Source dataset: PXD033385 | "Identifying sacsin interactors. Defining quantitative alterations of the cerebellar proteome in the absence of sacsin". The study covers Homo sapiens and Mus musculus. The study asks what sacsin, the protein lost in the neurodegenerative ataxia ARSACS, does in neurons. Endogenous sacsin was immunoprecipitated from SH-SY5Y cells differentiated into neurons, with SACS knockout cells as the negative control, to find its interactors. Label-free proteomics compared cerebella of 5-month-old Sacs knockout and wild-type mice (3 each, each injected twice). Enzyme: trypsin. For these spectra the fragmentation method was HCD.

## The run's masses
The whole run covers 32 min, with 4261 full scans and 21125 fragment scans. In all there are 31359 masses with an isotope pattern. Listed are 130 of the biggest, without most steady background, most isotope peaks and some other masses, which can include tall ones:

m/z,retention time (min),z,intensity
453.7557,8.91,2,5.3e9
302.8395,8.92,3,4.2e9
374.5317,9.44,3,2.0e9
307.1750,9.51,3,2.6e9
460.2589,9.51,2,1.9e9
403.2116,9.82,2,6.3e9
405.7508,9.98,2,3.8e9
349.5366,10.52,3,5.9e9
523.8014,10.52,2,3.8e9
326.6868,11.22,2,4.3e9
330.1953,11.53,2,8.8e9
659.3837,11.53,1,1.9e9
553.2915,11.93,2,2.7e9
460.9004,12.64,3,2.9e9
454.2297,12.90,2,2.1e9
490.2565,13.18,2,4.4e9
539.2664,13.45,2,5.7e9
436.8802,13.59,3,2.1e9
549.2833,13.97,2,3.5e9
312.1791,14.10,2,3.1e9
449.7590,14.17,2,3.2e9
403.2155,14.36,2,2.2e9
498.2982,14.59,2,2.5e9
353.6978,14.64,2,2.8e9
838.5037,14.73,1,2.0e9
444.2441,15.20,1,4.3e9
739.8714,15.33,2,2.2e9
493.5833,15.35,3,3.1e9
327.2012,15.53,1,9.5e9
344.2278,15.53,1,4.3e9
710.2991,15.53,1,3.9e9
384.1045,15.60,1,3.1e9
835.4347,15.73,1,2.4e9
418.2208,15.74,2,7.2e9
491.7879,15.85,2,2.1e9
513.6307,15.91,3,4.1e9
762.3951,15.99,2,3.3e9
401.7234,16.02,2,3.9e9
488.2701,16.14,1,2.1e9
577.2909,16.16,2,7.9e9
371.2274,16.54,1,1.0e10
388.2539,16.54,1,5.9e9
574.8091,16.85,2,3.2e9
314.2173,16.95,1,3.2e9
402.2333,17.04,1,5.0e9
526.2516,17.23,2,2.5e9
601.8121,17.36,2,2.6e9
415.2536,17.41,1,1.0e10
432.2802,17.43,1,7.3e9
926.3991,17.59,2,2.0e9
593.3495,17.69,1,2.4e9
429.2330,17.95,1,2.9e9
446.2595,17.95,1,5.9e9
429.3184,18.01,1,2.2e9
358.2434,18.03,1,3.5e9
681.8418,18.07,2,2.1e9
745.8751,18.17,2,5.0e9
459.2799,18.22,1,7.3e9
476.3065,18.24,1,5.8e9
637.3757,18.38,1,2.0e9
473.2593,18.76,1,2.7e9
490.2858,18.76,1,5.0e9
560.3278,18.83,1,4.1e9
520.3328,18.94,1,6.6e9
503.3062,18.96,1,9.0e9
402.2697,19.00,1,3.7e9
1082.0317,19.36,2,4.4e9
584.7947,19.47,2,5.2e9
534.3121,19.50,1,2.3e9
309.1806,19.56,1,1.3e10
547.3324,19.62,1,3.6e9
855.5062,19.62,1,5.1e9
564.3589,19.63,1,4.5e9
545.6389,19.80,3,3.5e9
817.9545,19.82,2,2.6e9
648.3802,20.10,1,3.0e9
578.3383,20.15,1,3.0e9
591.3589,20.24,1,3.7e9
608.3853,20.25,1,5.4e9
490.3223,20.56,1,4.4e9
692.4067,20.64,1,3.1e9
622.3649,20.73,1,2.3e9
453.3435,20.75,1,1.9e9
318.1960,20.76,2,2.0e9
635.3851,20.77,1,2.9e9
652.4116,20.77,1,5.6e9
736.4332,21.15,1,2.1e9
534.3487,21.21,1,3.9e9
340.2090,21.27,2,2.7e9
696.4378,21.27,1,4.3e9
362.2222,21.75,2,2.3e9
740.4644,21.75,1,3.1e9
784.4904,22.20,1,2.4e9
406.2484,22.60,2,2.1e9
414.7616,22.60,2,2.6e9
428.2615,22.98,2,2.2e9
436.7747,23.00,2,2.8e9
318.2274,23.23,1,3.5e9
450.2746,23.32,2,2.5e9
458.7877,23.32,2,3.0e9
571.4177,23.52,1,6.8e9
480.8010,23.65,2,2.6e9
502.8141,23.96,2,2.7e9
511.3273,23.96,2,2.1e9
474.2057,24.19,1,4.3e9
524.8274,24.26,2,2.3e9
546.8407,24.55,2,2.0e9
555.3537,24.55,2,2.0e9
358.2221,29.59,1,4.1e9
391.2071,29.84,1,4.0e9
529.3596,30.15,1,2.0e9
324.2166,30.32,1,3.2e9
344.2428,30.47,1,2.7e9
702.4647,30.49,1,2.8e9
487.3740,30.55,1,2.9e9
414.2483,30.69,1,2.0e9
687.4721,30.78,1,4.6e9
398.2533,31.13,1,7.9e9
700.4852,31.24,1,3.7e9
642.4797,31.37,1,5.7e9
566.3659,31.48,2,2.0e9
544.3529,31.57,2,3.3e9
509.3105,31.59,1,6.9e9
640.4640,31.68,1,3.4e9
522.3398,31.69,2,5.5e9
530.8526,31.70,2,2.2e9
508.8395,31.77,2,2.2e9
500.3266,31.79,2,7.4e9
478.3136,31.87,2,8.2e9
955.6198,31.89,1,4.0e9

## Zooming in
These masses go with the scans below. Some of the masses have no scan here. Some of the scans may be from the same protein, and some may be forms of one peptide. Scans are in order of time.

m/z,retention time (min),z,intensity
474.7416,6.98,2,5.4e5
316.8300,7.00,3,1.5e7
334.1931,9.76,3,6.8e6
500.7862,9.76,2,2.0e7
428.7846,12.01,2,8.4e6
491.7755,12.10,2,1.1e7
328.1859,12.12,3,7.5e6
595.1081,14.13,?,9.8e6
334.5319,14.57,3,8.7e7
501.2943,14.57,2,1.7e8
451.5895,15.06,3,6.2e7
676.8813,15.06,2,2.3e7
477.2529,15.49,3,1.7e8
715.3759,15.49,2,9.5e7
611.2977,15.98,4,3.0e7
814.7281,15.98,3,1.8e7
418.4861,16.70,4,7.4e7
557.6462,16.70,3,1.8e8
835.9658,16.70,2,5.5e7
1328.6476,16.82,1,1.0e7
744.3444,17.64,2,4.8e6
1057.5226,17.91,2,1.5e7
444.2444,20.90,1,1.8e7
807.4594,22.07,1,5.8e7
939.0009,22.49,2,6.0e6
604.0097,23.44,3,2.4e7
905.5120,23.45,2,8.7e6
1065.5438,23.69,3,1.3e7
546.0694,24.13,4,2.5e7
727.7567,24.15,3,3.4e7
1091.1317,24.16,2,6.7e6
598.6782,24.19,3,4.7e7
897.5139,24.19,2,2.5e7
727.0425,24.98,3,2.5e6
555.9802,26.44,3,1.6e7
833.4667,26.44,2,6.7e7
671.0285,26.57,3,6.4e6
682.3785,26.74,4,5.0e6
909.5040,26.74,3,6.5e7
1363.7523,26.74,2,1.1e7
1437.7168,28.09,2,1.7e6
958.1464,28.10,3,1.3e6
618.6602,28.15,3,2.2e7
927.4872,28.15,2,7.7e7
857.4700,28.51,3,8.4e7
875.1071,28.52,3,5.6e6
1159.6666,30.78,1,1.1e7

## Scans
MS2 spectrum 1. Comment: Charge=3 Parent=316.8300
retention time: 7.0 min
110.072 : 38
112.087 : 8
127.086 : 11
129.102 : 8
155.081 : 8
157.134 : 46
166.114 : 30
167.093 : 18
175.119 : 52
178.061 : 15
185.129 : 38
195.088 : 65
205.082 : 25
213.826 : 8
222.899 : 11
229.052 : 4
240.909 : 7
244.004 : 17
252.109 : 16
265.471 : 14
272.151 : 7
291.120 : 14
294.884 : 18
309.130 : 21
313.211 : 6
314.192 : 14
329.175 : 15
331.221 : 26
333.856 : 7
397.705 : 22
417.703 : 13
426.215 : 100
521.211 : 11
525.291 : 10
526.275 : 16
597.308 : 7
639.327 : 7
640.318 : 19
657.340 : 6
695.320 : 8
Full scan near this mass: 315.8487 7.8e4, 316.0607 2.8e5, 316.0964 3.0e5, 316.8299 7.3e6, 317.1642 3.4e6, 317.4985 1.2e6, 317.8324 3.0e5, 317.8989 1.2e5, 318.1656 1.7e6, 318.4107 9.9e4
Top hit: PGHNPDRR
Posterior probability: 0.99
Source protein: Rho GTPase-activating protein 36 (ARHGAP36, Q6ZRI8)
Marked peaks: 175.119 is y1 | 331.221 is y2 | 166.114 is y2++ | 272.151 is y4++ | 657.340 is y5 | 329.175 is y5++ | 397.705 is y6++ | 265.471 is y6+++ | 426.215 is y7++ | 155.081 is b2 | 313.211 is y2-H2O | 314.192 is y2-NH3 | 525.291 is y4-H2O | 526.275 is y4-NH3 | 639.327 is y5-H2O | 640.318 is y5-NH3 | 417.703 is y7-NH3++ | 127.086 is a2 | 167.093 is int(GH-CO) | 195.088 is int(GH) | 252.109 is int(HN) | 309.130 is int(GHN) | 110.072 is immonium H | 112.087 is immonium R-NH3

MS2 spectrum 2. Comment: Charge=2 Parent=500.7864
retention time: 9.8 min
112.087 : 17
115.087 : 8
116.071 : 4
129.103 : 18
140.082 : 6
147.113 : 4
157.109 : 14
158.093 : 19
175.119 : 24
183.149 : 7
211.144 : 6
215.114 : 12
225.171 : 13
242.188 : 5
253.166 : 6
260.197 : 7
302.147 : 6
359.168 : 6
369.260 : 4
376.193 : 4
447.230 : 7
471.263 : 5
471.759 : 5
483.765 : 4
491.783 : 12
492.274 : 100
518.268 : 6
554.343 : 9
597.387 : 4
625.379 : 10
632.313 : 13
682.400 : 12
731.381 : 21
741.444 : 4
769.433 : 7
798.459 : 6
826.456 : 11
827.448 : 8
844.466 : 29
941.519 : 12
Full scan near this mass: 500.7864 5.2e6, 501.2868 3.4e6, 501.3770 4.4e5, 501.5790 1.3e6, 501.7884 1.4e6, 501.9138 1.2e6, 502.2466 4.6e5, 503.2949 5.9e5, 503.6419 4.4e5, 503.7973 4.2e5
Top hit: RLVNAAGSGR
Posterior probability: 0.99
Source protein: Secretogranin-2 (SCG2, P13521)
Marked peaks: 175.119 is y1 | 376.193 is y4 | 447.230 is y5 | 518.268 is y6 | 632.313 is y7 | 731.381 is y8 | 844.466 is y9 | 369.260 is b3 | 554.343 is b5 | 625.379 is b6 | 682.400 is b7 | 769.433 is b8 | 826.456 is b9 | 157.109 is y1-H2O | 158.093 is y1-NH3 | 215.114 is y2-NH3 | 302.147 is y3-NH3 | 359.168 is y4-NH3 | 253.166 is b2-NH3 | 597.387 is a6 | 798.459 is a9 | 491.783 is parent-H2O++ | 492.274 is parent-NH3++ | 112.087 is immonium R-NH3

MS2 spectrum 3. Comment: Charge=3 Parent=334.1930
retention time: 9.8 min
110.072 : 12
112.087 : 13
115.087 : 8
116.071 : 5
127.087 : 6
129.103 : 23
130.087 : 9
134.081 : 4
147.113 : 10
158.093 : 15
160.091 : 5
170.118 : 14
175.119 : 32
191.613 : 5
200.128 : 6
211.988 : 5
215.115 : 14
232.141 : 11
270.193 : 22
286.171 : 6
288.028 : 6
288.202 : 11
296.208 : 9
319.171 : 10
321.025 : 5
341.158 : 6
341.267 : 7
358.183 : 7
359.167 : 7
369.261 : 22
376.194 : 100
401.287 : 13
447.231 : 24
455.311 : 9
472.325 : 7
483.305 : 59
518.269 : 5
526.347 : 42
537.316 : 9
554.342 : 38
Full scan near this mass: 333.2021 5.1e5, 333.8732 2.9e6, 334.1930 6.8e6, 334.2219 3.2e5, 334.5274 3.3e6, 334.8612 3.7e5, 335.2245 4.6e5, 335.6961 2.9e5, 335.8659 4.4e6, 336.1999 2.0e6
Same neutral mass as scan 2, in a different charge state and at about the same time. Recurring here: that scan's b3, b5, y1, y4, y5 and y6.
Top hit: RLVNAAGSGR
Posterior probability: 0.99
Source protein: Secretogranin-2 (SCG2, P13521)
Marked peaks: 175.119 is y1 | 232.141 is y2 | 319.171 is y3 | 160.091 is y3++ | 376.194 is y4 | 447.231 is y5 | 518.269 is y6 | 270.193 is b2 | 369.261 is b3 | 483.305 is b4 | 554.342 is b5 | 158.093 is y1-NH3 | 215.115 is y2-NH3 | 358.183 is y4-H2O | 359.167 is y4-NH3 | 127.087 is b2-NH3++ | 537.316 is b5-NH3 | 341.267 is a3 | 455.311 is a4 | 526.347 is a5 | 112.087 is immonium R-NH3

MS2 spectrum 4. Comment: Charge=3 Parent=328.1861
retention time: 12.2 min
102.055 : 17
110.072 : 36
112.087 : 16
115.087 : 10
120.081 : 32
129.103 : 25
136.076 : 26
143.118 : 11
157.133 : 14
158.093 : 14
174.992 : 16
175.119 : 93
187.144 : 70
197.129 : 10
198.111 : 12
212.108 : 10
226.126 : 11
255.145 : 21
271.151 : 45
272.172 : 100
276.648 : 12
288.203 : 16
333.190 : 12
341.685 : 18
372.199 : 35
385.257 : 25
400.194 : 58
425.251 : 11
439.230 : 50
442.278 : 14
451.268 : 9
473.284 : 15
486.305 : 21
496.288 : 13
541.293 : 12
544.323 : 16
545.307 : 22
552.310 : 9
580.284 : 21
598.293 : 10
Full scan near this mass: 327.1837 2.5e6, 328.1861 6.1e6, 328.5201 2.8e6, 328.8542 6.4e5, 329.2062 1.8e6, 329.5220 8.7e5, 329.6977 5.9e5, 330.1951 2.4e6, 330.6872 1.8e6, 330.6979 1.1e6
Top hit: RNEPTLPR
Posterior probability: 0.99
Source protein: Rho GTPase-activating protein 36 (ARHGAP36, Q6ZRI8)
Marked peaks: 175.119 is y1 | 272.172 is y2 | 385.257 is y3 | 486.305 is y4 | 271.151 is b2 | 400.194 is b3 | 598.293 is b5 | 158.093 is y1-NH3 | 255.145 is y2-NH3 | 580.284 is b5-H2O | 372.199 is a3 | 102.055 is immonium E | 112.087 is immonium R-NH3

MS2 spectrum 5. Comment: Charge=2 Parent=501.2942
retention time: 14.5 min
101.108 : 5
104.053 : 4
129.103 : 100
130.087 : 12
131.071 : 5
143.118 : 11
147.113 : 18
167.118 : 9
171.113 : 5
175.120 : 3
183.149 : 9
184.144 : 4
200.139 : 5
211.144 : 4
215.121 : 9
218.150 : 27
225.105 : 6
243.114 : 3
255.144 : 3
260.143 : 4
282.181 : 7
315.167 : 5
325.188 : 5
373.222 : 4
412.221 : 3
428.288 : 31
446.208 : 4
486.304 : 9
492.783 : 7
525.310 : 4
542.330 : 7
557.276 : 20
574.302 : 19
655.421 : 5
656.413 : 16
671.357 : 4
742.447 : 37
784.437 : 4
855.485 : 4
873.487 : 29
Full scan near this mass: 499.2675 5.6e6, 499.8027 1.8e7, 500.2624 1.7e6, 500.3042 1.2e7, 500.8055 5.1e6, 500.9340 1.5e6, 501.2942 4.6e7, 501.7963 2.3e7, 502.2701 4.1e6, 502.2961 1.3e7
Top hit: KMSLNPIAK
Posterior probability: 0.99
Source protein: Rho GTPase-activating protein 36 (ARHGAP36, Q6ZRI8)
Marked peaks: 147.113 is y1 | 218.150 is y2 | 428.288 is y4 | 542.330 is y5 | 655.421 is y6 | 742.447 is y7 | 873.487 is y8 | 260.143 is b2 | 574.302 is b5 | 671.357 is b6 | 784.437 is b7 | 855.485 is b8 | 129.103 is y1-H2O | 130.087 is y1-NH3 | 200.139 is y2-H2O | 243.114 is b2-NH3 | 557.276 is b5-NH3 | 101.108 is a1 | 492.783 is parent-NH3++ | 183.149 is int(PI-CO) | 211.144 is int(PI) | 282.181 is int(PIA) | 315.167 is int(SLN) | 325.188 is int(LNP) | 412.221 is int(SLNP) | 446.208 is int(MSLN) | 104.053 is immonium M

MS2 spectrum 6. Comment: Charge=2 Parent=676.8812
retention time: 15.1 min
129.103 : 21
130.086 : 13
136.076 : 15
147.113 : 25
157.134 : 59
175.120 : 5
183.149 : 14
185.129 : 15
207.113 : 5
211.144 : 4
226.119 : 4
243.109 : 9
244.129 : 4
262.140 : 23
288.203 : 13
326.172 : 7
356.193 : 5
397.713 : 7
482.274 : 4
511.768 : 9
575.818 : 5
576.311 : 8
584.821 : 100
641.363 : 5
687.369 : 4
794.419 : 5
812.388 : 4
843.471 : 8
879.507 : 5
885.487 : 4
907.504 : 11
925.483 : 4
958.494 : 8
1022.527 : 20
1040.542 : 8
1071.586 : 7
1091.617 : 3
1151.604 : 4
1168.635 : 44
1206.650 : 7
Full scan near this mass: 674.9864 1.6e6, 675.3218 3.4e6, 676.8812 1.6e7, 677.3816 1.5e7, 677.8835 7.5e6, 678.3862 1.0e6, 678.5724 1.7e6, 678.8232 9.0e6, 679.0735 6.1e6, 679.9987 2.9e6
Top hit: ALPIDRPNTLDK
Posterior probability: 0.99
Source protein: Rho GTPase-activating protein 36 (ARHGAP36, Q6ZRI8)
Marked peaks: 147.113 is y1 | 262.140 is y2 | 687.369 is y6 | 843.471 is y7 | 958.494 is y8 | 1071.586 is y9 | 1168.635 is y10 | 584.821 is y10++ | 641.363 is y11++ | 185.129 is b2 | 1091.617 is b10 | 1206.650 is b11 | 129.103 is y1-H2O | 130.086 is y1-NH3 | 244.129 is y2-H2O | 1151.604 is y10-NH3 | 575.818 is y10-H2O++ | 576.311 is y10-NH3++ | 157.134 is a2 | 183.149 is int(LP-CO) | 211.144 is int(LP) | 326.172 is int(PID) | 482.274 is int(PIDR)

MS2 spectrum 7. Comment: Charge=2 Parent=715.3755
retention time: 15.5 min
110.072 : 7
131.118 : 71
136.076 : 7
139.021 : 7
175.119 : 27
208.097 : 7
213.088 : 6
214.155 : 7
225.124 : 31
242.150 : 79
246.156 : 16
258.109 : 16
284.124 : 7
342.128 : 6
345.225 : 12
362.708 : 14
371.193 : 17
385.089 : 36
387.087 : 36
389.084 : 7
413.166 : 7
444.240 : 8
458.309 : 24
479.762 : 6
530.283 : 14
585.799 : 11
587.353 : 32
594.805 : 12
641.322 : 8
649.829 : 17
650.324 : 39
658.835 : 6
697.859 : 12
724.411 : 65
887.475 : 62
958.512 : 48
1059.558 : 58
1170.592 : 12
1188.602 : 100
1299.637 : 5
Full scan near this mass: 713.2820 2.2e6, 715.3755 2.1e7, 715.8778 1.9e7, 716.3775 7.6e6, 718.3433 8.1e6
Top hit: LQETAYHELVAR
Posterior probability: 0.99
Source protein: Rho GTPase-activating protein 36 (ARHGAP36, Q6ZRI8)
Marked peaks: 175.119 is y1 | 246.156 is y2 | 345.225 is y3 | 458.309 is y4 | 587.353 is y5 | 724.411 is y6 | 362.708 is y6++ | 887.475 is y7 | 444.240 is y7++ | 958.512 is y8 | 479.762 is y8++ | 1059.558 is y9 | 530.283 is y9++ | 1188.602 is y10 | 594.805 is y10++ | 658.835 is y11++ | 242.150 is b2 | 371.193 is b3 | 1170.592 is y10-H2O | 585.799 is y10-H2O++ | 1299.637 is y11-NH3 | 649.829 is y11-H2O++ | 650.324 is y11-NH3++ | 225.124 is b2-NH3 | 214.155 is a2 | 258.109 is int(QE) | 110.072 is immonium H | 136.076 is immonium Y

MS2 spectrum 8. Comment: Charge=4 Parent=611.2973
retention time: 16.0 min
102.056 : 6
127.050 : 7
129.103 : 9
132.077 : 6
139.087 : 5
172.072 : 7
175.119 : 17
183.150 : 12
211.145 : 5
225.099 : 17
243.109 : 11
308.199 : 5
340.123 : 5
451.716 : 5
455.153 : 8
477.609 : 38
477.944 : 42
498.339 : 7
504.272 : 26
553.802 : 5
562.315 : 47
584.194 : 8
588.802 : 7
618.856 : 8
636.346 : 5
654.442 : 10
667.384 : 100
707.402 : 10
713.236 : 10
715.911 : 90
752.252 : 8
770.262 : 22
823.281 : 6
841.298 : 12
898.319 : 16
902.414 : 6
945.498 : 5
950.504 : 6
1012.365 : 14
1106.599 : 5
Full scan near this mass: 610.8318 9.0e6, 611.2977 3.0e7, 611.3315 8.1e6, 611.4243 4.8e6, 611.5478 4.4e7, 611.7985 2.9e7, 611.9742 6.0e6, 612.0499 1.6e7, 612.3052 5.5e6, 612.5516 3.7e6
Top hit: SHDDEEGAGNPPIPEQDRPLLR
Posterior probability: 0.99
Source protein: Rho GTPase-activating protein 36 (ARHGAP36, Q6ZRI8)
Marked peaks: 175.119 is y1 | 498.339 is y4 | 654.442 is y5 | 562.315 is y9++ | 618.856 is y10++ | 667.384 is y11++ | 715.911 is y12++ | 477.609 is y12+++ | 225.099 is b2 | 340.123 is b3 | 455.153 is b4 | 584.194 is b5 | 713.236 is b6 | 770.262 is b7 | 841.298 is b8 | 898.319 is b9 | 1012.365 is b10 | 1106.599 is y9-NH3 | 553.802 is y9-NH3++ | 707.402 is y12-NH3++ | 752.252 is b7-H2O | 823.281 is b8-H2O | 172.072 is int(GN) | 183.150 is int(PI-CO) | 211.145 is int(PI) | 243.109 is int(AGN) | 308.199 is int(PPI) | 102.056 is immonium E | 477.944 is y12+++ 13C

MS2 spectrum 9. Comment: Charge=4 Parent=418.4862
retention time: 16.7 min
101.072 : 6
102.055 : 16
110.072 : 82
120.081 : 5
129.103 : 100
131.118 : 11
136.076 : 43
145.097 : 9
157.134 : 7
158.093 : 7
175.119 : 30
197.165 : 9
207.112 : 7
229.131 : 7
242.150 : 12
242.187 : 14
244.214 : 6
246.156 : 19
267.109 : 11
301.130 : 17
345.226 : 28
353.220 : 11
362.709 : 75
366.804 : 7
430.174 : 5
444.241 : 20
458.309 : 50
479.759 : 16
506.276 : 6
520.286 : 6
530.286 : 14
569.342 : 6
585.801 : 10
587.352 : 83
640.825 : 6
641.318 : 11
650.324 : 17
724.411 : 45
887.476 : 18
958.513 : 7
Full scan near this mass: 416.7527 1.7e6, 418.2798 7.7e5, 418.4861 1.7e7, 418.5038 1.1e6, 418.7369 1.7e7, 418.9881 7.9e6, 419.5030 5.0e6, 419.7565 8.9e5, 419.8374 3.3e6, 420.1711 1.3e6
Against scan 7, this peptide measures about 241.18 Da heavier. The peaks in common include that scan's y5, y6, y6++, y7, y7++, y8, y8++ and y9++.
Top hit: LKLQETAYHELVAR
Posterior probability: 0.99
Source protein: Rho GTPase-activating protein 36 (ARHGAP36, Q6ZRI8)
Marked peaks: 175.119 is y1 | 246.156 is y2 | 345.226 is y3 | 458.309 is y4 | 587.352 is y5 | 724.411 is y6 | 362.709 is y6++ | 887.476 is y7 | 444.241 is y7++ | 958.513 is y8 | 479.759 is y8++ | 530.286 is y9++ | 242.187 is b2 | 158.093 is y1-NH3 | 229.131 is y2-NH3 | 569.342 is y5-H2O | 585.801 is y10-H2O++ | 650.324 is y11-NH3++ | 242.150 is int(LQ) | 267.109 is int(HE) | 301.130 is int(YH) | 430.174 is int(YHE) | 101.072 is immonium Q | 102.055 is immonium E | 110.072 is immonium H | 136.076 is immonium Y

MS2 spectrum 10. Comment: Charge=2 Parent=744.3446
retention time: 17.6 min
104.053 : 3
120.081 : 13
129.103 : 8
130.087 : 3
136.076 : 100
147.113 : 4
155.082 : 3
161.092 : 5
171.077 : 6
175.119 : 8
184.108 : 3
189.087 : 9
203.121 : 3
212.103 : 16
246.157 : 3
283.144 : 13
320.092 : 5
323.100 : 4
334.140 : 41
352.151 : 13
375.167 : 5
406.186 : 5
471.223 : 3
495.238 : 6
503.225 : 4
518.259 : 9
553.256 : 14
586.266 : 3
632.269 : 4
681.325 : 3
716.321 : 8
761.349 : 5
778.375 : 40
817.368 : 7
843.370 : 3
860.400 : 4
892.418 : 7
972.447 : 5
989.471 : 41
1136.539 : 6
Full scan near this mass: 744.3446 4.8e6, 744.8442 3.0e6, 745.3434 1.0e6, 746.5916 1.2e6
Top hit: TSYFPNPYNQEK
Posterior probability: 0.99
Source protein: Secretogranin-2 (SCG2, P13521)
Marked peaks: 147.113 is y1 | 518.259 is y4 | 681.325 is y5 | 778.375 is y6 | 892.418 is y7 | 989.471 is y8 | 495.238 is y8++ | 1136.539 is y9 | 189.087 is b2 | 352.151 is b3 | 129.103 is y1-H2O | 130.087 is y1-NH3 | 761.349 is y6-NH3 | 972.447 is y8-NH3 | 171.077 is b2-H2O | 334.140 is b3-H2O | 161.092 is a2 | 184.108 is int(PN-CO) | 212.103 is int(PN) | 375.167 is int(NPY) | 503.225 is int(PYNQ) | 586.266 is int(PNPYN) | 632.269 is int(PYNQE) | 120.081 is immonium F | 136.076 is immonium Y

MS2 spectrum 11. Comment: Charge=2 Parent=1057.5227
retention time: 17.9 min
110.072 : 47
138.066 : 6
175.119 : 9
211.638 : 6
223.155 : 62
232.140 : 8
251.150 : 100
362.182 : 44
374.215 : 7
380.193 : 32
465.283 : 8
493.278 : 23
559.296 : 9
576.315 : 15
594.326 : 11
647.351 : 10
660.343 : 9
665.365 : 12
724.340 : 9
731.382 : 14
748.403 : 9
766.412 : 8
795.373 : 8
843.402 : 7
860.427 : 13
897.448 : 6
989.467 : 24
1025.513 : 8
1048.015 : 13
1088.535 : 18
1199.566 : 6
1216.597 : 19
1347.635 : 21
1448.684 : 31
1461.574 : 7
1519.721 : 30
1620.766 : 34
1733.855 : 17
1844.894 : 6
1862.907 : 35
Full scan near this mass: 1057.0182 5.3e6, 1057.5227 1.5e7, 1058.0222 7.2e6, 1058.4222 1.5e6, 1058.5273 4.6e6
Top hit: HLELTATMQVEEATGQAAGR isolated at M+1
Posterior probability: 0.99
Source protein: Rho GTPase-activating protein 36 (ARHGAP36, Q6ZRI8)
Marked peaks: 175.119 is y1 | 232.140 is y2 | 374.215 is y4 | 559.296 is y6 | 660.343 is y7 | 731.382 is y8 | 860.427 is y9 | 989.467 is y10 | 1088.535 is y11 | 1216.597 is y12 | 1347.635 is y13 | 1448.684 is y14 | 1519.721 is y15 | 1620.766 is y16 | 1733.855 is y17 | 1862.907 is y18 | 251.150 is b2 | 380.193 is b3 | 493.278 is b4 | 594.326 is b5 | 665.365 is b6 | 766.412 is b7 | 897.448 is b8 | 1025.513 is b9 | 843.402 is y9-NH3 | 1199.566 is y12-NH3 | 1844.894 is y18-H2O | 362.182 is b3-H2O | 576.315 is b5-H2O | 647.351 is b6-H2O | 748.403 is b7-H2O | 223.155 is a2 | 465.283 is a4 | 1048.015 is parent-H2O++ | 110.072 is immonium H

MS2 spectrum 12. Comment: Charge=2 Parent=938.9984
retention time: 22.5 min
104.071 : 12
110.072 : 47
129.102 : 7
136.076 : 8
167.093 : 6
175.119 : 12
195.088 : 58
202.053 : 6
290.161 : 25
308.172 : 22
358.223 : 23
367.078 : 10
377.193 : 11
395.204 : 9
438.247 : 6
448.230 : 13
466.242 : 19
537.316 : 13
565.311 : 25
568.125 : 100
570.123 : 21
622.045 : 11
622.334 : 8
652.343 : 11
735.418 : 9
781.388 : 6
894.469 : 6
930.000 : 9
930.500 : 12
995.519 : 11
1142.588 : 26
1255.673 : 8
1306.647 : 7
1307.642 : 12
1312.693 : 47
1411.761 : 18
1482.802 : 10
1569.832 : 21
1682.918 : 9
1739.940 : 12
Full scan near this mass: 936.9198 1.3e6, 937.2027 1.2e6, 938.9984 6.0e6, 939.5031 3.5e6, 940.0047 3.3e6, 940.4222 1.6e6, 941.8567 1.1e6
Top hit: HGLSAVGIFTLEYSVQR
Posterior probability: 0.99
Source protein: Rho GTPase-activating protein 36 (ARHGAP36, Q6ZRI8)
Marked peaks: 175.119 is y1 | 652.343 is y5 | 781.388 is y6 | 894.469 is y7 | 995.519 is y8 | 1142.588 is y9 | 1255.673 is y10 | 1312.693 is y11 | 1411.761 is y12 | 1482.802 is y13 | 1569.832 is y14 | 1682.918 is y15 | 1739.940 is y16 | 195.088 is b2 | 308.172 is b3 | 395.204 is b4 | 466.242 is b5 | 565.311 is b6 | 622.334 is b7 | 735.418 is b8 | 290.161 is b3-H2O | 377.193 is b4-H2O | 448.230 is b5-H2O | 167.093 is a2 | 438.247 is a5 | 537.316 is a6 | 930.000 is parent-H2O++ | 110.072 is immonium H | 136.076 is immonium Y | 930.500 is parent-H2O++ 13C

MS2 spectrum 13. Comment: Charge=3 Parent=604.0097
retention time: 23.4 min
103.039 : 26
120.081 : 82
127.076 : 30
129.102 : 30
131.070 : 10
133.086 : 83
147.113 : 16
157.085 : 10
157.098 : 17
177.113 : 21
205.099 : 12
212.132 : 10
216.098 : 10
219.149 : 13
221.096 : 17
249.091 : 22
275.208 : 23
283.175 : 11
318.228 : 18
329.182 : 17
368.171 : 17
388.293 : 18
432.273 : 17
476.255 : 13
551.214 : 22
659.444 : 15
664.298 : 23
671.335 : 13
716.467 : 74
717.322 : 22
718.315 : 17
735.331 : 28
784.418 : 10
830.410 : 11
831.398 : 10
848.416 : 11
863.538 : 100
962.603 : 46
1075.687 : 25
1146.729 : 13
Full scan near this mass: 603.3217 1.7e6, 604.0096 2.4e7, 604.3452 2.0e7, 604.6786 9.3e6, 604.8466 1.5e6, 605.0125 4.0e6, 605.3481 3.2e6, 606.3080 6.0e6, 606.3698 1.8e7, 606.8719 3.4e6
Top hit: M[Oxidation]TSTNLALVFGSALLKK
Posterior probability: 0.99
Source protein: Rho GTPase-activating protein 36 (ARHGAP36, Q6ZRI8)
Marked peaks: 147.113 is y1 | 275.208 is y2 | 388.293 is y3 | 659.444 is y6 | 716.467 is y7 | 863.538 is y8 | 432.273 is y8++ | 962.603 is y9 | 1075.687 is y10 | 1146.729 is y11 | 249.091 is b2 | 551.214 is b5 | 664.298 is b6 | 735.331 is b7 | 848.416 is b8 | 129.102 is y1-H2O | 671.335 is b7-CH4SO | 717.322 is b7-H2O | 718.315 is b7-NH3 | 784.418 is b8-CH4SO | 830.410 is b8-H2O | 831.398 is b8-NH3 | 221.096 is a2 | 205.099 is int(FG) | 216.098 is int(TN) | 329.182 is int(TNL) | 120.081 is immonium F

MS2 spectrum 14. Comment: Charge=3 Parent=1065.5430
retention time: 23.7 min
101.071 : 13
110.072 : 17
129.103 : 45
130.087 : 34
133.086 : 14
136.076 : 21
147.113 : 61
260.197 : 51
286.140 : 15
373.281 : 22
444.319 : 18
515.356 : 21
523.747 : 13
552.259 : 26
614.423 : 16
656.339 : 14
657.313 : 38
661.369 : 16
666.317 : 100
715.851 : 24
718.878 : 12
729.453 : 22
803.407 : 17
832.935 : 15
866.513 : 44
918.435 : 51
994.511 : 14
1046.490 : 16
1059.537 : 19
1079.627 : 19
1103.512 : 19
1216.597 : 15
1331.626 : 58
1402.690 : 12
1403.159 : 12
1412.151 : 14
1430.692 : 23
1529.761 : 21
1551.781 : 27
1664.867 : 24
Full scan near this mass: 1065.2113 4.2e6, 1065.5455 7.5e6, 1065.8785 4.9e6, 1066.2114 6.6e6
Top hit: QLREEFDQGLDVVLDDNQNVHDVAALLK isolated at M+1
Posterior probability: 0.98
Source protein: Rho GTPase-activating protein 36 (ARHGAP36, Q6ZRI8)
Marked peaks: 147.113 is y1 | 260.197 is y2 | 373.281 is y3 | 444.319 is y4 | 515.356 is y5 | 614.423 is y6 | 729.453 is y7 | 866.513 is y8 | 1079.627 is y10 | 661.369 is y12++ | 718.878 is y13++ | 1551.781 is y14 | 1664.867 is y15 | 832.935 is y15++ | 656.339 is b5 | 803.407 is b6 | 918.435 is b7 | 1046.490 is b8 | 523.747 is b8++ | 1103.512 is b9 | 552.259 is b9++ | 1216.597 is b10 | 1331.626 is b11 | 666.317 is b11++ | 1430.692 is b12 | 715.851 is b12++ | 1529.761 is b13 | 129.103 is y1-H2O | 130.087 is y1-NH3 | 657.313 is b11-H2O++ | 101.071 is a1 | 1402.690 is a12 | 1059.537 is parent-NH3+++ | 286.140 is int(GLD) | 110.072 is immonium H

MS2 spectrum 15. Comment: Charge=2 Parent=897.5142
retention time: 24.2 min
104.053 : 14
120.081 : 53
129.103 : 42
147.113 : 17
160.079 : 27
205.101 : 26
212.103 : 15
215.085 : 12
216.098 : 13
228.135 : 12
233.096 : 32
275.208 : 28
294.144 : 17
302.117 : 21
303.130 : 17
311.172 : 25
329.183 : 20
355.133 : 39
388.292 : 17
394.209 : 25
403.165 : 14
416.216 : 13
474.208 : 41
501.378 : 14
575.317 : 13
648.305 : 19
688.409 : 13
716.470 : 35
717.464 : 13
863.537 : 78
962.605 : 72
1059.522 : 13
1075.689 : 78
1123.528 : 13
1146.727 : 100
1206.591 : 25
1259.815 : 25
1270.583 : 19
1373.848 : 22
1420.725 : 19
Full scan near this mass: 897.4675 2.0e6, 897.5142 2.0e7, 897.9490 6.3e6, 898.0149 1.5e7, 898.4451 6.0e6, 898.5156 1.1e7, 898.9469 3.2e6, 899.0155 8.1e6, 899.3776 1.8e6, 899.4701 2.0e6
Compared with scan 13, the neutral mass is about 15.99 Da lighter. The peaks in common include that scan's y1, y2, y3, y7, y8, y9, y10 and y11. Moved by the same mass: scan 13's b2 to 233.096, b6 to 648.305.
Top hit: MTSTNLALVFGSALLKK
Posterior probability: 0.99
Source protein: Rho GTPase-activating protein 36 (ARHGAP36, Q6ZRI8)
Marked peaks: 147.113 is y1 | 275.208 is y2 | 388.292 is y3 | 501.378 is y4 | 716.470 is y7 | 863.537 is y8 | 962.605 is y9 | 1075.689 is y10 | 1146.727 is y11 | 1259.815 is y12 | 1373.848 is y13 | 233.096 is b2 | 648.305 is b6 | 129.103 is y1-H2O | 215.085 is b2-H2O | 302.117 is b3-H2O | 403.165 is b4-H2O | 205.101 is a2 | 216.098 is int(TN) | 228.135 is int(NL) | 303.130 is int(STN) | 311.172 is int(TNL-H2O) | 329.183 is int(TNL) | 416.216 is int(STNL) | 104.053 is immonium M | 120.081 is immonium F

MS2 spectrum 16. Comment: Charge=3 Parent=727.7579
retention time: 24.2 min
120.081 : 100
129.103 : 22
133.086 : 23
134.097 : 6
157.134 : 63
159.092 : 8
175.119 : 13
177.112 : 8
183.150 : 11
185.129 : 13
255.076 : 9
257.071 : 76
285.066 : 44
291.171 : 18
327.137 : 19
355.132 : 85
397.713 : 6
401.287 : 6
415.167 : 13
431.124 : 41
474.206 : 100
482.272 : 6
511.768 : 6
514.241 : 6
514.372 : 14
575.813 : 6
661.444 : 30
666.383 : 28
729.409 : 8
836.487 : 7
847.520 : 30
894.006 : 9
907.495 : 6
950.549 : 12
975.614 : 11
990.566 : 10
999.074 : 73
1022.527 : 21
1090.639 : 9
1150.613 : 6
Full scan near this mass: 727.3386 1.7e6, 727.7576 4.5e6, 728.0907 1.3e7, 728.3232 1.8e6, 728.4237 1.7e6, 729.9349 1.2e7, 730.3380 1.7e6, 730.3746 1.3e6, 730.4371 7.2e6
Relative to scan 6, this peptide measures about 828.50 Da heavier. Recurring here: that scan's b2. Shifted by that mass, divided by the ion's charge: that scan's y1 to 975.614 (y7 here), y2 to 1090.639 (y8 here), y10++ to 999.074 (y16++ here).
Top hit: ALPIDRPNTLDKWFLILR
Posterior probability: 0.99
Source protein: Rho GTPase-activating protein 36 (ARHGAP36, Q6ZRI8)
Marked peaks: 175.119 is y1 | 401.287 is y3 | 514.372 is y4 | 661.444 is y5 | 847.520 is y6 | 975.614 is y7 | 1090.639 is y8 | 836.487 is y13++ | 894.006 is y14++ | 950.549 is y15++ | 999.074 is y16++ | 666.383 is y16+++ | 185.129 is b2 | 990.566 is y16-NH3++ | 157.134 is a2 | 482.272 is int(PIDR) | 120.081 is immonium F | 159.092 is immonium W

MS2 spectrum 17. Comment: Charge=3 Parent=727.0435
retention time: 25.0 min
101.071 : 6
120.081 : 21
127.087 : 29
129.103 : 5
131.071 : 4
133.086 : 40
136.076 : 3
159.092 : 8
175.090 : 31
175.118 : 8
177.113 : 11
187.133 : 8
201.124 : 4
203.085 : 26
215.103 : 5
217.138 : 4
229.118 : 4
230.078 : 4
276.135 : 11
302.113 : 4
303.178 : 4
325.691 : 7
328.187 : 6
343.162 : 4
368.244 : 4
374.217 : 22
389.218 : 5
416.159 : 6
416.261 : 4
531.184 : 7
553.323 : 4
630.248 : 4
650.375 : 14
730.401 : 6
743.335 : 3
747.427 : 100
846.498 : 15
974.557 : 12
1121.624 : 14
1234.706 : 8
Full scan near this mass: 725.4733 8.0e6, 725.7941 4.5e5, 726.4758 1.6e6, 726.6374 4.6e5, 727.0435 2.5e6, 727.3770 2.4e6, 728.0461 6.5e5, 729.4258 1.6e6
Top hit: AMIDNWDVLFQVPPHIQR
Posterior probability: 0.99
Source protein: Rho GTPase-activating protein 36 (ARHGAP36, Q6ZRI8)
Marked peaks: 175.118 is y1 | 303.178 is y2 | 416.261 is y3 | 553.323 is y4 | 650.375 is y5 | 325.691 is y5++ | 747.427 is y6 | 374.217 is y6++ | 846.498 is y7 | 974.557 is y8 | 1121.624 is y9 | 1234.706 is y10 | 203.085 is b2 | 730.401 is y6-NH3 | 175.090 is a2 | 201.124 is int(ID-CO) | 215.103 is int(DV) | 229.118 is int(ID) | 230.078 is int(DN) | 276.135 is int(FQ) | 302.113 is int(WD) | 328.187 is int(DVL) | 343.162 is int(IDN) | 389.218 is int(LFQ) | 416.159 is int(DNW) | 531.184 is int(DNWD) | 101.071 is immonium Q | 120.081 is immonium F | 159.092 is immonium W

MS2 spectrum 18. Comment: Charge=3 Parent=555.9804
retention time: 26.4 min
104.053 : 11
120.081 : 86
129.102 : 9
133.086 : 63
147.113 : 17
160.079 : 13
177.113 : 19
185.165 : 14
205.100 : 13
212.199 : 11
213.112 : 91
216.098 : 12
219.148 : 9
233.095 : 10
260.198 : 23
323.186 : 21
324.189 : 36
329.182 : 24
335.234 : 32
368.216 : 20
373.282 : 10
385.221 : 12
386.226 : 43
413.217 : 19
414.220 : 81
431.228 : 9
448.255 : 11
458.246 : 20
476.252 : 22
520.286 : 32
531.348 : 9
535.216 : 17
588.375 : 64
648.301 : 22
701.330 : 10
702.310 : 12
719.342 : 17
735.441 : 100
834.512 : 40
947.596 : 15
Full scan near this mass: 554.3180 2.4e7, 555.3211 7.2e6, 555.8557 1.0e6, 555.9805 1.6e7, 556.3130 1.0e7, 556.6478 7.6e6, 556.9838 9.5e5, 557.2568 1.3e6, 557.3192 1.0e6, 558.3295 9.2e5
Relative to scan 15, the neutral mass is about 128.09 Da lighter. Shared peaks include scan 15's b2, b6 and y1. Moved by the same mass: that scan's y3 to 260.198 (y2 here), y4 to 373.282 (y3 here), y7 to 588.375 (y6 here), y8 to 735.441 (y7 here), y9 to 834.512 (y8 here).
Top hit: MTSTNLALVFGSALLK
Posterior probability: 0.99
Source protein: Rho GTPase-activating protein 36 (ARHGAP36, Q6ZRI8)
Marked peaks: 147.113 is y1 | 260.198 is y2 | 373.282 is y3 | 531.348 is y5 | 588.375 is y6 | 735.441 is y7 | 834.512 is y8 | 947.596 is y9 | 233.095 is b2 | 535.216 is b5 | 648.301 is b6 | 719.342 is b7 | 129.102 is y1-H2O | 701.330 is b7-H2O | 702.310 is b7-NH3 | 205.100 is a2 | 216.098 is int(TN) | 329.182 is int(TNL) | 104.053 is immonium M | 120.081 is immonium F

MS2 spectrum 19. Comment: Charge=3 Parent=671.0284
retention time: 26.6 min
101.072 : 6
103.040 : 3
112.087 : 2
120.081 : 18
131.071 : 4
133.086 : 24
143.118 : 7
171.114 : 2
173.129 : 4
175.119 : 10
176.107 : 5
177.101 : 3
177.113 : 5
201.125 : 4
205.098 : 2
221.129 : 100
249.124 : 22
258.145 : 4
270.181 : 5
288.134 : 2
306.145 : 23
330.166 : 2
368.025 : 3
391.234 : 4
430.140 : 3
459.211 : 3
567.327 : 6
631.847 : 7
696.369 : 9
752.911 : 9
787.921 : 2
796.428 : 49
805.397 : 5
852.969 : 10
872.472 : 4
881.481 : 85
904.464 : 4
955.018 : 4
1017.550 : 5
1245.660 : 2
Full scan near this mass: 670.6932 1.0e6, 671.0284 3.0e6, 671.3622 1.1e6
Top hit: TFGISLEEVLVNEFTRR isolated at M+1
Posterior probability: 0.99
Source protein: Rho GTPase-activating protein 36 (ARHGAP36, Q6ZRI8)
Marked peaks: 175.119 is y1 | 567.327 is y9++ | 631.847 is y10++ | 696.369 is y11++ | 752.911 is y12++ | 796.428 is y13++ | 852.969 is y14++ | 881.481 is y15++ | 955.018 is y16++ | 249.124 is b2 | 306.145 is b3 | 805.397 is y6-NH3 | 904.464 is y7-NH3 | 1017.550 is y8-NH3 | 1245.660 is y10-NH3 | 787.921 is y13-NH3++ | 872.472 is y15-H2O++ | 288.134 is b3-H2O | 221.129 is a2 | 143.118 is int(GI-CO) | 171.114 is int(GI) | 173.129 is int(IS-CO) | 177.101 is int(FG-CO) | 201.125 is int(IS) | 205.098 is int(FG) | 258.145 is int(GIS) | 330.166 is int(SLE) | 459.211 is int(SLEE) | 112.087 is immonium R-NH3 | 120.081 is immonium F

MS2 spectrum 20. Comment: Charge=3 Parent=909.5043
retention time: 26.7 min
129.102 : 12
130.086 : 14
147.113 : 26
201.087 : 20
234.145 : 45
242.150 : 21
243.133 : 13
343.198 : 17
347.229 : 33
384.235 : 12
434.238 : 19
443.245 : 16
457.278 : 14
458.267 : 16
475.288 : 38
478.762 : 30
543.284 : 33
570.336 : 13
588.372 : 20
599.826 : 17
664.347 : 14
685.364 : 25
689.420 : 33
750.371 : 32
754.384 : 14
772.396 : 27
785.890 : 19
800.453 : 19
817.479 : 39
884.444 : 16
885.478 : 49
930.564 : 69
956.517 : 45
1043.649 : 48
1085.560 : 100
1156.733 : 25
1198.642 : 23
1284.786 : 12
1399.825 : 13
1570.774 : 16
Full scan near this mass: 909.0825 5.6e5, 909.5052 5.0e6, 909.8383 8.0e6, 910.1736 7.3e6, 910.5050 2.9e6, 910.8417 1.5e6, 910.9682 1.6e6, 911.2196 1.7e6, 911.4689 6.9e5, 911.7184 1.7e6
Top hit: RGAVSVDSLAELEDGALLLQTLQLSK
Posterior probability: 0.99
Source protein: Rho GTPase-activating protein 36 (ARHGAP36, Q6ZRI8)
Marked peaks: 147.113 is y1 | 234.145 is y2 | 347.229 is y3 | 475.288 is y4 | 588.372 is y5 | 689.420 is y6 | 817.479 is y7 | 930.564 is y8 | 1043.649 is y9 | 1156.733 is y10 | 1284.786 is y12 | 1399.825 is y13 | 384.235 is b4 | 570.336 is b6 | 685.364 is b7 | 772.396 is b8 | 885.478 is b9 | 443.245 is b9++ | 956.517 is b10 | 478.762 is b10++ | 1085.560 is b11 | 543.284 is b11++ | 1198.642 is b12 | 599.826 is b12++ | 664.347 is b13++ | 750.371 is b15++ | 1570.774 is b16 | 785.890 is b16++ | 129.102 is y1-H2O | 130.086 is y1-NH3 | 457.278 is y4-H2O | 800.453 is y7-NH3 | 754.384 is b8-H2O | 434.238 is b9-H2O++ | 201.087 is int(AE) | 242.150 is int(LQ) | 243.133 is int(EL) | 343.198 is int(LQT)

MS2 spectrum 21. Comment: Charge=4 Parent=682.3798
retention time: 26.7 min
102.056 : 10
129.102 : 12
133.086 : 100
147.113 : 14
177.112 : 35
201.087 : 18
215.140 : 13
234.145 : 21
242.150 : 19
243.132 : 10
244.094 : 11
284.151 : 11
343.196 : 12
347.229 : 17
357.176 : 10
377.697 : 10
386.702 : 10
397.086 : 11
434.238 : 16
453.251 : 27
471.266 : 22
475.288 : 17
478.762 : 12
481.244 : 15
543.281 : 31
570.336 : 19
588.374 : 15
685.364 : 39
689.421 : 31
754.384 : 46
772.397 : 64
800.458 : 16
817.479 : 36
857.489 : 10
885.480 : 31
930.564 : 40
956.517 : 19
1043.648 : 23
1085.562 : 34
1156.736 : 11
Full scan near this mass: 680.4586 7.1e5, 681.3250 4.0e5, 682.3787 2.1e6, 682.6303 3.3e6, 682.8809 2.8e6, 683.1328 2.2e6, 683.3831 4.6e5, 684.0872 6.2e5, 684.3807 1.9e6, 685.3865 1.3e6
The same neutral mass as scan 20, in a different charge state and at about the same time. Recurring here: that scan's y3, y4, y5, y6, y7, y8, y9 and y10.
Top hit: RGAVSVDSLAELEDGALLLQTLQLSK
Posterior probability: 0.99
Source protein: Rho GTPase-activating protein 36 (ARHGAP36, Q6ZRI8)
Marked peaks: 147.113 is y1 | 234.145 is y2 | 347.229 is y3 | 475.288 is y4 | 588.374 is y5 | 689.421 is y6 | 817.479 is y7 | 930.564 is y8 | 1043.648 is y9 | 1156.736 is y10 | 471.266 is b5 | 570.336 is b6 | 685.364 is b7 | 772.397 is b8 | 386.702 is b8++ | 885.480 is b9 | 956.517 is b10 | 478.762 is b10++ | 1085.562 is b11 | 543.281 is b11++ | 129.102 is y1-H2O | 800.458 is y7-NH3 | 754.384 is b8-H2O | 377.697 is b8-H2O++ | 434.238 is b9-H2O++ | 857.489 is a9 | 201.087 is int(AE) | 215.140 is int(TL) | 242.150 is int(LQ) | 243.132 is int(EL) | 244.094 is int(DGA) | 343.196 is int(LQT) | 357.176 is int(DGAL) | 102.056 is immonium E

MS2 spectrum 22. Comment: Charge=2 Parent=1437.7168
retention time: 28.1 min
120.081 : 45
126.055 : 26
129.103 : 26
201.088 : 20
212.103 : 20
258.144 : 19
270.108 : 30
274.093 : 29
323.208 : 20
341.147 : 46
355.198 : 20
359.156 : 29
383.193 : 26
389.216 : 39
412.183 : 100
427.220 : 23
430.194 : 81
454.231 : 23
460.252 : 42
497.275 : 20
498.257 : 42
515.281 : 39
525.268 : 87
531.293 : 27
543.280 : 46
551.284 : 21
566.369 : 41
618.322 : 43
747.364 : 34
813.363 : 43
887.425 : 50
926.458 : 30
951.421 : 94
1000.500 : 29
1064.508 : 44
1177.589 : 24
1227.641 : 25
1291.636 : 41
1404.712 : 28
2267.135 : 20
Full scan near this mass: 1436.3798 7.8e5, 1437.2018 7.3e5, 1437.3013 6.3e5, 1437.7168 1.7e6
Top hit: AGTEALPDGLSVEDILNLLGM[Oxidation]ESAANQK isolated at M+2
Posterior probability: 0.90
Source protein: Secretogranin-2 (SCG2, P13521)
Marked peaks: 389.216 is y3 | 460.252 is y4 | 531.293 is y5 | 618.322 is y6 | 747.364 is y7 | 951.421 is y9 | 1064.508 is y10 | 1177.589 is y11 | 1291.636 is y12 | 1404.712 is y13 | 359.156 is b4 | 430.194 is b5 | 543.280 is b6 | 129.103 is y1-H2O | 258.144 is y2-NH3 | 887.425 is y9-CH4SO | 1227.641 is y12-CH4SO | 212.103 is b3-H2O | 341.147 is b4-H2O | 412.183 is b5-H2O | 525.268 is b6-H2O | 515.281 is a6 | 201.088 is int(EA) | 270.108 is int(PDG) | 383.193 is int(LPDG)

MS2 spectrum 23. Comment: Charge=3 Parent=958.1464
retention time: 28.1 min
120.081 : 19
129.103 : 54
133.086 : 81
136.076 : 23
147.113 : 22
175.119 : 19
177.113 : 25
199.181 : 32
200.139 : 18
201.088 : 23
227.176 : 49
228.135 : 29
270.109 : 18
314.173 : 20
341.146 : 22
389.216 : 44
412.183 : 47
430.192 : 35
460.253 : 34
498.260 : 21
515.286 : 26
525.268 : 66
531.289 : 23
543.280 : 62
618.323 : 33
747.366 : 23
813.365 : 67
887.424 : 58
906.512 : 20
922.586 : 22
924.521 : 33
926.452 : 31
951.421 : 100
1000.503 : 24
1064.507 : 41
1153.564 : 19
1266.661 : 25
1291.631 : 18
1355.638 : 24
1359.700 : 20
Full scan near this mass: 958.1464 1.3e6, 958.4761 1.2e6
Top hit: AGTEALPDGLSVEDILNLLGM[Oxidation]ESAANQK
Posterior probability: 0.90
Source protein: Secretogranin-2 (SCG2, P13521)
Marked peaks: 147.113 is y1 | 389.216 is y3 | 460.253 is y4 | 531.289 is y5 | 618.323 is y6 | 747.366 is y7 | 951.421 is y9 | 1064.507 is y10 | 1291.631 is y12 | 430.192 is b5 | 543.280 is b6 | 1355.638 is b14 | 129.103 is y1-H2O | 887.424 is y9-CH4SO | 1000.503 is y10-CH4SO | 341.146 is b4-H2O | 412.183 is b5-H2O | 525.268 is b6-H2O | 515.286 is a6 | 199.181 is int(IL-CO) | 200.139 is int(LN-CO) | 201.088 is int(EA) | 227.176 is int(IL) | 228.135 is int(LN) | 270.109 is int(PDG) | 314.173 is int(EAL)

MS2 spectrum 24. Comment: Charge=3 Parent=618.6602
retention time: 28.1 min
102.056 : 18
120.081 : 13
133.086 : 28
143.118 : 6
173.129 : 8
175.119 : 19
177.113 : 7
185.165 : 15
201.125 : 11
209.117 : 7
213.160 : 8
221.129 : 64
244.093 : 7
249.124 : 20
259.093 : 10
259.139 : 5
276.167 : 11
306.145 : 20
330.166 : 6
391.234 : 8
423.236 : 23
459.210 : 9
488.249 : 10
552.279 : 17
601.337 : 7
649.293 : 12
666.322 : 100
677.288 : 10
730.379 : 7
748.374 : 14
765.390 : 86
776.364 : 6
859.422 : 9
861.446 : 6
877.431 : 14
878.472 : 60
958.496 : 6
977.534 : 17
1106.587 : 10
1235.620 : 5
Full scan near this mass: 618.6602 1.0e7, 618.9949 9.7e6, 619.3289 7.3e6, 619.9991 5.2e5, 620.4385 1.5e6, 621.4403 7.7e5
Top hit: TFGISLEEVLVNEFTR
Posterior probability: 0.99
Source protein: Rho GTPase-activating protein 36 (ARHGAP36, Q6ZRI8)
Marked peaks: 175.119 is y1 | 276.167 is y2 | 423.236 is y3 | 552.279 is y4 | 666.322 is y5 | 765.390 is y6 | 878.472 is y7 | 977.534 is y8 | 1106.587 is y9 | 1235.620 is y10 | 249.124 is b2 | 306.145 is b3 | 877.431 is b8 | 259.139 is y2-NH3 | 649.293 is y5-NH3 | 861.446 is y7-NH3 | 488.249 is b5-H2O | 601.337 is b6-H2O | 730.379 is b7-H2O | 859.422 is b8-H2O | 958.496 is b9-H2O | 221.129 is a2 | 173.129 is int(IS-CO) | 185.165 is int(VL-CO) | 201.125 is int(IS) | 213.160 is int(VL) | 244.093 is int(NE) | 259.093 is int(EE) | 330.166 is int(SLE) | 459.210 is int(SLEE) | 102.056 is immonium E | 120.081 is immonium F

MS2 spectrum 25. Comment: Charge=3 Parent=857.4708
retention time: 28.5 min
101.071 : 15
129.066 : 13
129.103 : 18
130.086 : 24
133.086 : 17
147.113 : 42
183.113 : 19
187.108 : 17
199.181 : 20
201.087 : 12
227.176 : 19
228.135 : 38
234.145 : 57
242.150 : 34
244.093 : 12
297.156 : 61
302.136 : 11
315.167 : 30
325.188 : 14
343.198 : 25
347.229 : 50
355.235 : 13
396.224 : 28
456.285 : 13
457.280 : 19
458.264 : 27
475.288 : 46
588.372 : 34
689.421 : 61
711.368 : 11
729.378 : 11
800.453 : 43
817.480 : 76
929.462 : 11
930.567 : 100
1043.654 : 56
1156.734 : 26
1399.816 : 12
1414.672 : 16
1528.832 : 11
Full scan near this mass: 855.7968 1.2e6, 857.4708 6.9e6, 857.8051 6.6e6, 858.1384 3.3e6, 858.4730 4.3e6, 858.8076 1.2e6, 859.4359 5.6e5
Compared with scan 21, the neutral mass is about 156.10 Da lighter. Shared peaks include that scan's y3, y4, y5, y6, y7, y8, y9 and y10. Moved by the same mass: scan 21's b5 to 315.167 (b4 here), b9 to 729.378 (b8 here), b11 to 929.462 (b10 here).
Top hit: GAVSVDSLAELEDGALLLQTLQLSK
Posterior probability: 0.99
Source protein: Rho GTPase-activating protein 36 (ARHGAP36, Q6ZRI8)
Marked peaks: 147.113 is y1 | 234.145 is y2 | 347.229 is y3 | 475.288 is y4 | 588.372 is y5 | 689.421 is y6 | 817.480 is y7 | 930.567 is y8 | 1043.654 is y9 | 1156.734 is y10 | 1399.816 is y13 | 129.066 is b2 | 228.135 is b3 | 315.167 is b4 | 729.378 is b8 | 929.462 is b10 | 1414.672 is b15 | 129.103 is y1-H2O | 130.086 is y1-NH3 | 457.280 is y4-H2O | 458.264 is y4-NH3 | 800.453 is y7-NH3 | 297.156 is b4-H2O | 396.224 is b5-H2O | 711.368 is b8-H2O | 101.071 is a2 | 187.108 is int(VS) | 199.181 is int(LL-CO) | 201.087 is int(AE) | 227.176 is int(LL) | 242.150 is int(LQ) | 244.093 is int(DGA) | 302.136 is int(SVD) | 325.188 is int(LQT-H2O) | 343.198 is int(LQT) | 355.235 is int(LLQ) | 456.285 is int(LLQT)

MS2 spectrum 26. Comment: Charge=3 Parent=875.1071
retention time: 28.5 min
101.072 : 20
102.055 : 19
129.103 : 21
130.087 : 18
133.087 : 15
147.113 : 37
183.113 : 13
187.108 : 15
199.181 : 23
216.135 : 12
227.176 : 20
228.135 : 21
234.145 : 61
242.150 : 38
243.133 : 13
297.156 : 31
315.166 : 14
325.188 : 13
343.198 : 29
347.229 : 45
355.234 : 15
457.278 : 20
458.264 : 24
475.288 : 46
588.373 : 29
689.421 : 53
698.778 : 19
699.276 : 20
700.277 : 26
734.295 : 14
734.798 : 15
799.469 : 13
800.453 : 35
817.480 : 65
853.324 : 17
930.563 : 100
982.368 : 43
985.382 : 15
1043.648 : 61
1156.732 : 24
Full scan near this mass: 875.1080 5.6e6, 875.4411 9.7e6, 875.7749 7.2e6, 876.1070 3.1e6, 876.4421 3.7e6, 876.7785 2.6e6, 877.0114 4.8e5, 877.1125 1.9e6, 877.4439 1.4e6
Relative to scan 25, the neutral mass is about 52.91 Da heavier. The peaks in common include that scan's y3, y4, y5, y6, y7, y8, y9 and y10. Shifted by that mass: scan 25's b10 to 982.368.
Top hit: GAVSVDSLAELEDGALLLQTLQLSK with an iron(III) ion in place of three protons (+52.911 Da); the site is not settled
Posterior probability: 0.90
Source protein: Rho GTPase-activating protein 36 (ARHGAP36, Q6ZRI8)
Marked peaks: 147.113 is y1 | 234.145 is y2 | 347.229 is y3 | 475.288 is y4 | 588.373 is y5 | 689.421 is y6 | 817.480 is y7 | 930.563 is y8 | 1043.648 is y9 | 1156.732 is y10 | 228.135 is b3 | 315.166 is b4 | 853.324 is b9 | 982.368 is b10 | 129.103 is y1-H2O | 130.087 is y1-NH3 | 216.135 is y2-H2O | 457.278 is y4-H2O | 458.264 is y4-NH3 | 799.469 is y7-H2O | 800.453 is y7-NH3 | 297.156 is b4-H2O | 101.072 is a2 | 187.108 is int(VS) | 199.181 is int(LL-CO) | 227.176 is int(LL) | 242.150 is int(LQ) | 243.133 is int(EL) | 325.188 is int(LQT-H2O) | 343.198 is int(LQT) | 355.234 is int(LLQ) | 102.055 is immonium E

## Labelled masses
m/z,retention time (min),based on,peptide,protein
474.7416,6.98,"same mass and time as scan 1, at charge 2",PGHNPDRR,ARHGAP36
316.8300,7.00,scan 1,PGHNPDRR,ARHGAP36
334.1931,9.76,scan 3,RLVNAAGSGR,SCG2
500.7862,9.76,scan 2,RLVNAAGSGR,SCG2
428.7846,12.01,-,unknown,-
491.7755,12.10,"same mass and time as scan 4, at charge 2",RNEPTLPR,ARHGAP36
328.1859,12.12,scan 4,RNEPTLPR,ARHGAP36
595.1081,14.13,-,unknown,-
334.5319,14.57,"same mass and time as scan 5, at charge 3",KMSLNPIAK,ARHGAP36
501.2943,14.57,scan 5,KMSLNPIAK,ARHGAP36
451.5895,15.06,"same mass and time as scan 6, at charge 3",ALPIDRPNTLDK,ARHGAP36
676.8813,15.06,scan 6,ALPIDRPNTLDK,ARHGAP36
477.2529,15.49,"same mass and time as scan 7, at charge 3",LQETAYHELVAR,ARHGAP36
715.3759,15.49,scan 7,LQETAYHELVAR,ARHGAP36
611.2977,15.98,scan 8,SHDDEEGAGNPPIPEQDRPLLR,ARHGAP36
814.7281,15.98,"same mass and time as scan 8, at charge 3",SHDDEEGAGNPPIPEQDRPLLR,ARHGAP36
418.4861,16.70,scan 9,LKLQETAYHELVAR,ARHGAP36
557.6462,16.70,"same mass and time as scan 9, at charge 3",LKLQETAYHELVAR,ARHGAP36
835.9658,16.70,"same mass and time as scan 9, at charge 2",LKLQETAYHELVAR,ARHGAP36
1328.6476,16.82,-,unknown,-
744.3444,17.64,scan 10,TSYFPNPYNQEK,SCG2
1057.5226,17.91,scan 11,HLELTATMQVEEATGQAAGR isolated at M+1,ARHGAP36
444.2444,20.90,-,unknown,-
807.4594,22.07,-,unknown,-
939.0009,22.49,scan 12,HGLSAVGIFTLEYSVQR,ARHGAP36
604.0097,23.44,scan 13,M[Oxidation]TSTNLALVFGSALLKK,ARHGAP36
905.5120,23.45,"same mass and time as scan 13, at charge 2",M[Oxidation]TSTNLALVFGSALLKK,ARHGAP36
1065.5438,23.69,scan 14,QLREEFDQGLDVVLDDNQNVHDVAALLK isolated at M+1,ARHGAP36
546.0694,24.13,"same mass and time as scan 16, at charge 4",ALPIDRPNTLDKWFLILR,ARHGAP36
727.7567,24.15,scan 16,ALPIDRPNTLDKWFLILR,ARHGAP36
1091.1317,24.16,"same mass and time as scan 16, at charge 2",ALPIDRPNTLDKWFLILR,ARHGAP36
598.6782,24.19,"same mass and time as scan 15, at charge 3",MTSTNLALVFGSALLKK,ARHGAP36
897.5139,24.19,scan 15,MTSTNLALVFGSALLKK,ARHGAP36
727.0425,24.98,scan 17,AMIDNWDVLFQVPPHIQR,ARHGAP36
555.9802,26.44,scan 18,MTSTNLALVFGSALLK,ARHGAP36
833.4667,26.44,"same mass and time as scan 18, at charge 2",MTSTNLALVFGSALLK,ARHGAP36
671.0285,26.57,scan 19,TFGISLEEVLVNEFTRR isolated at M+1,ARHGAP36
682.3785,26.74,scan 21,RGAVSVDSLAELEDGALLLQTLQLSK,ARHGAP36
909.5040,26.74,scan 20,RGAVSVDSLAELEDGALLLQTLQLSK,ARHGAP36
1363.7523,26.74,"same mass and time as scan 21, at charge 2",RGAVSVDSLAELEDGALLLQTLQLSK,ARHGAP36
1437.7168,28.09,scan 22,AGTEALPDGLSVEDILNLLGM[Oxidation]ESAANQK isolated at M+2,SCG2
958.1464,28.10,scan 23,AGTEALPDGLSVEDILNLLGM[Oxidation]ESAANQK,SCG2
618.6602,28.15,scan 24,TFGISLEEVLVNEFTR,ARHGAP36
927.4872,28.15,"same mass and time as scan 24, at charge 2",TFGISLEEVLVNEFTR,ARHGAP36
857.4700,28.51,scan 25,GAVSVDSLAELEDGALLLQTLQLSK,ARHGAP36
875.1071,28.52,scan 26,GAVSVDSLAELEDGALLLQTLQLSK + an iron(III) ion in place of three protons (+52.911 Da) (site open),ARHGAP36
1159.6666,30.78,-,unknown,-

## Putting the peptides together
- Scans 1, 4, 5, 6, 7, 8, 9, 11, 12, 13, 14, 15, 16, 17, 18, 19, 20, 21, 24, 25 and 26: 18 peptides of Rho GTPase-activating protein 36 (ARHGAP36, Q6ZRI8). These scans cover residues 39-46, 61-74, 85-102, 112-128, 130-149, 170-177, 185-210, 225-233, 249-265, 268-295, 374-390, 417-434 and 510-531 of its 547 residues.
- Scans 2, 3, 10, 22 and 23: 3 peptides of Secretogranin-2 (SCG2, P13521). These scans cover residues 316-325 and 422-461 of its 617 residues.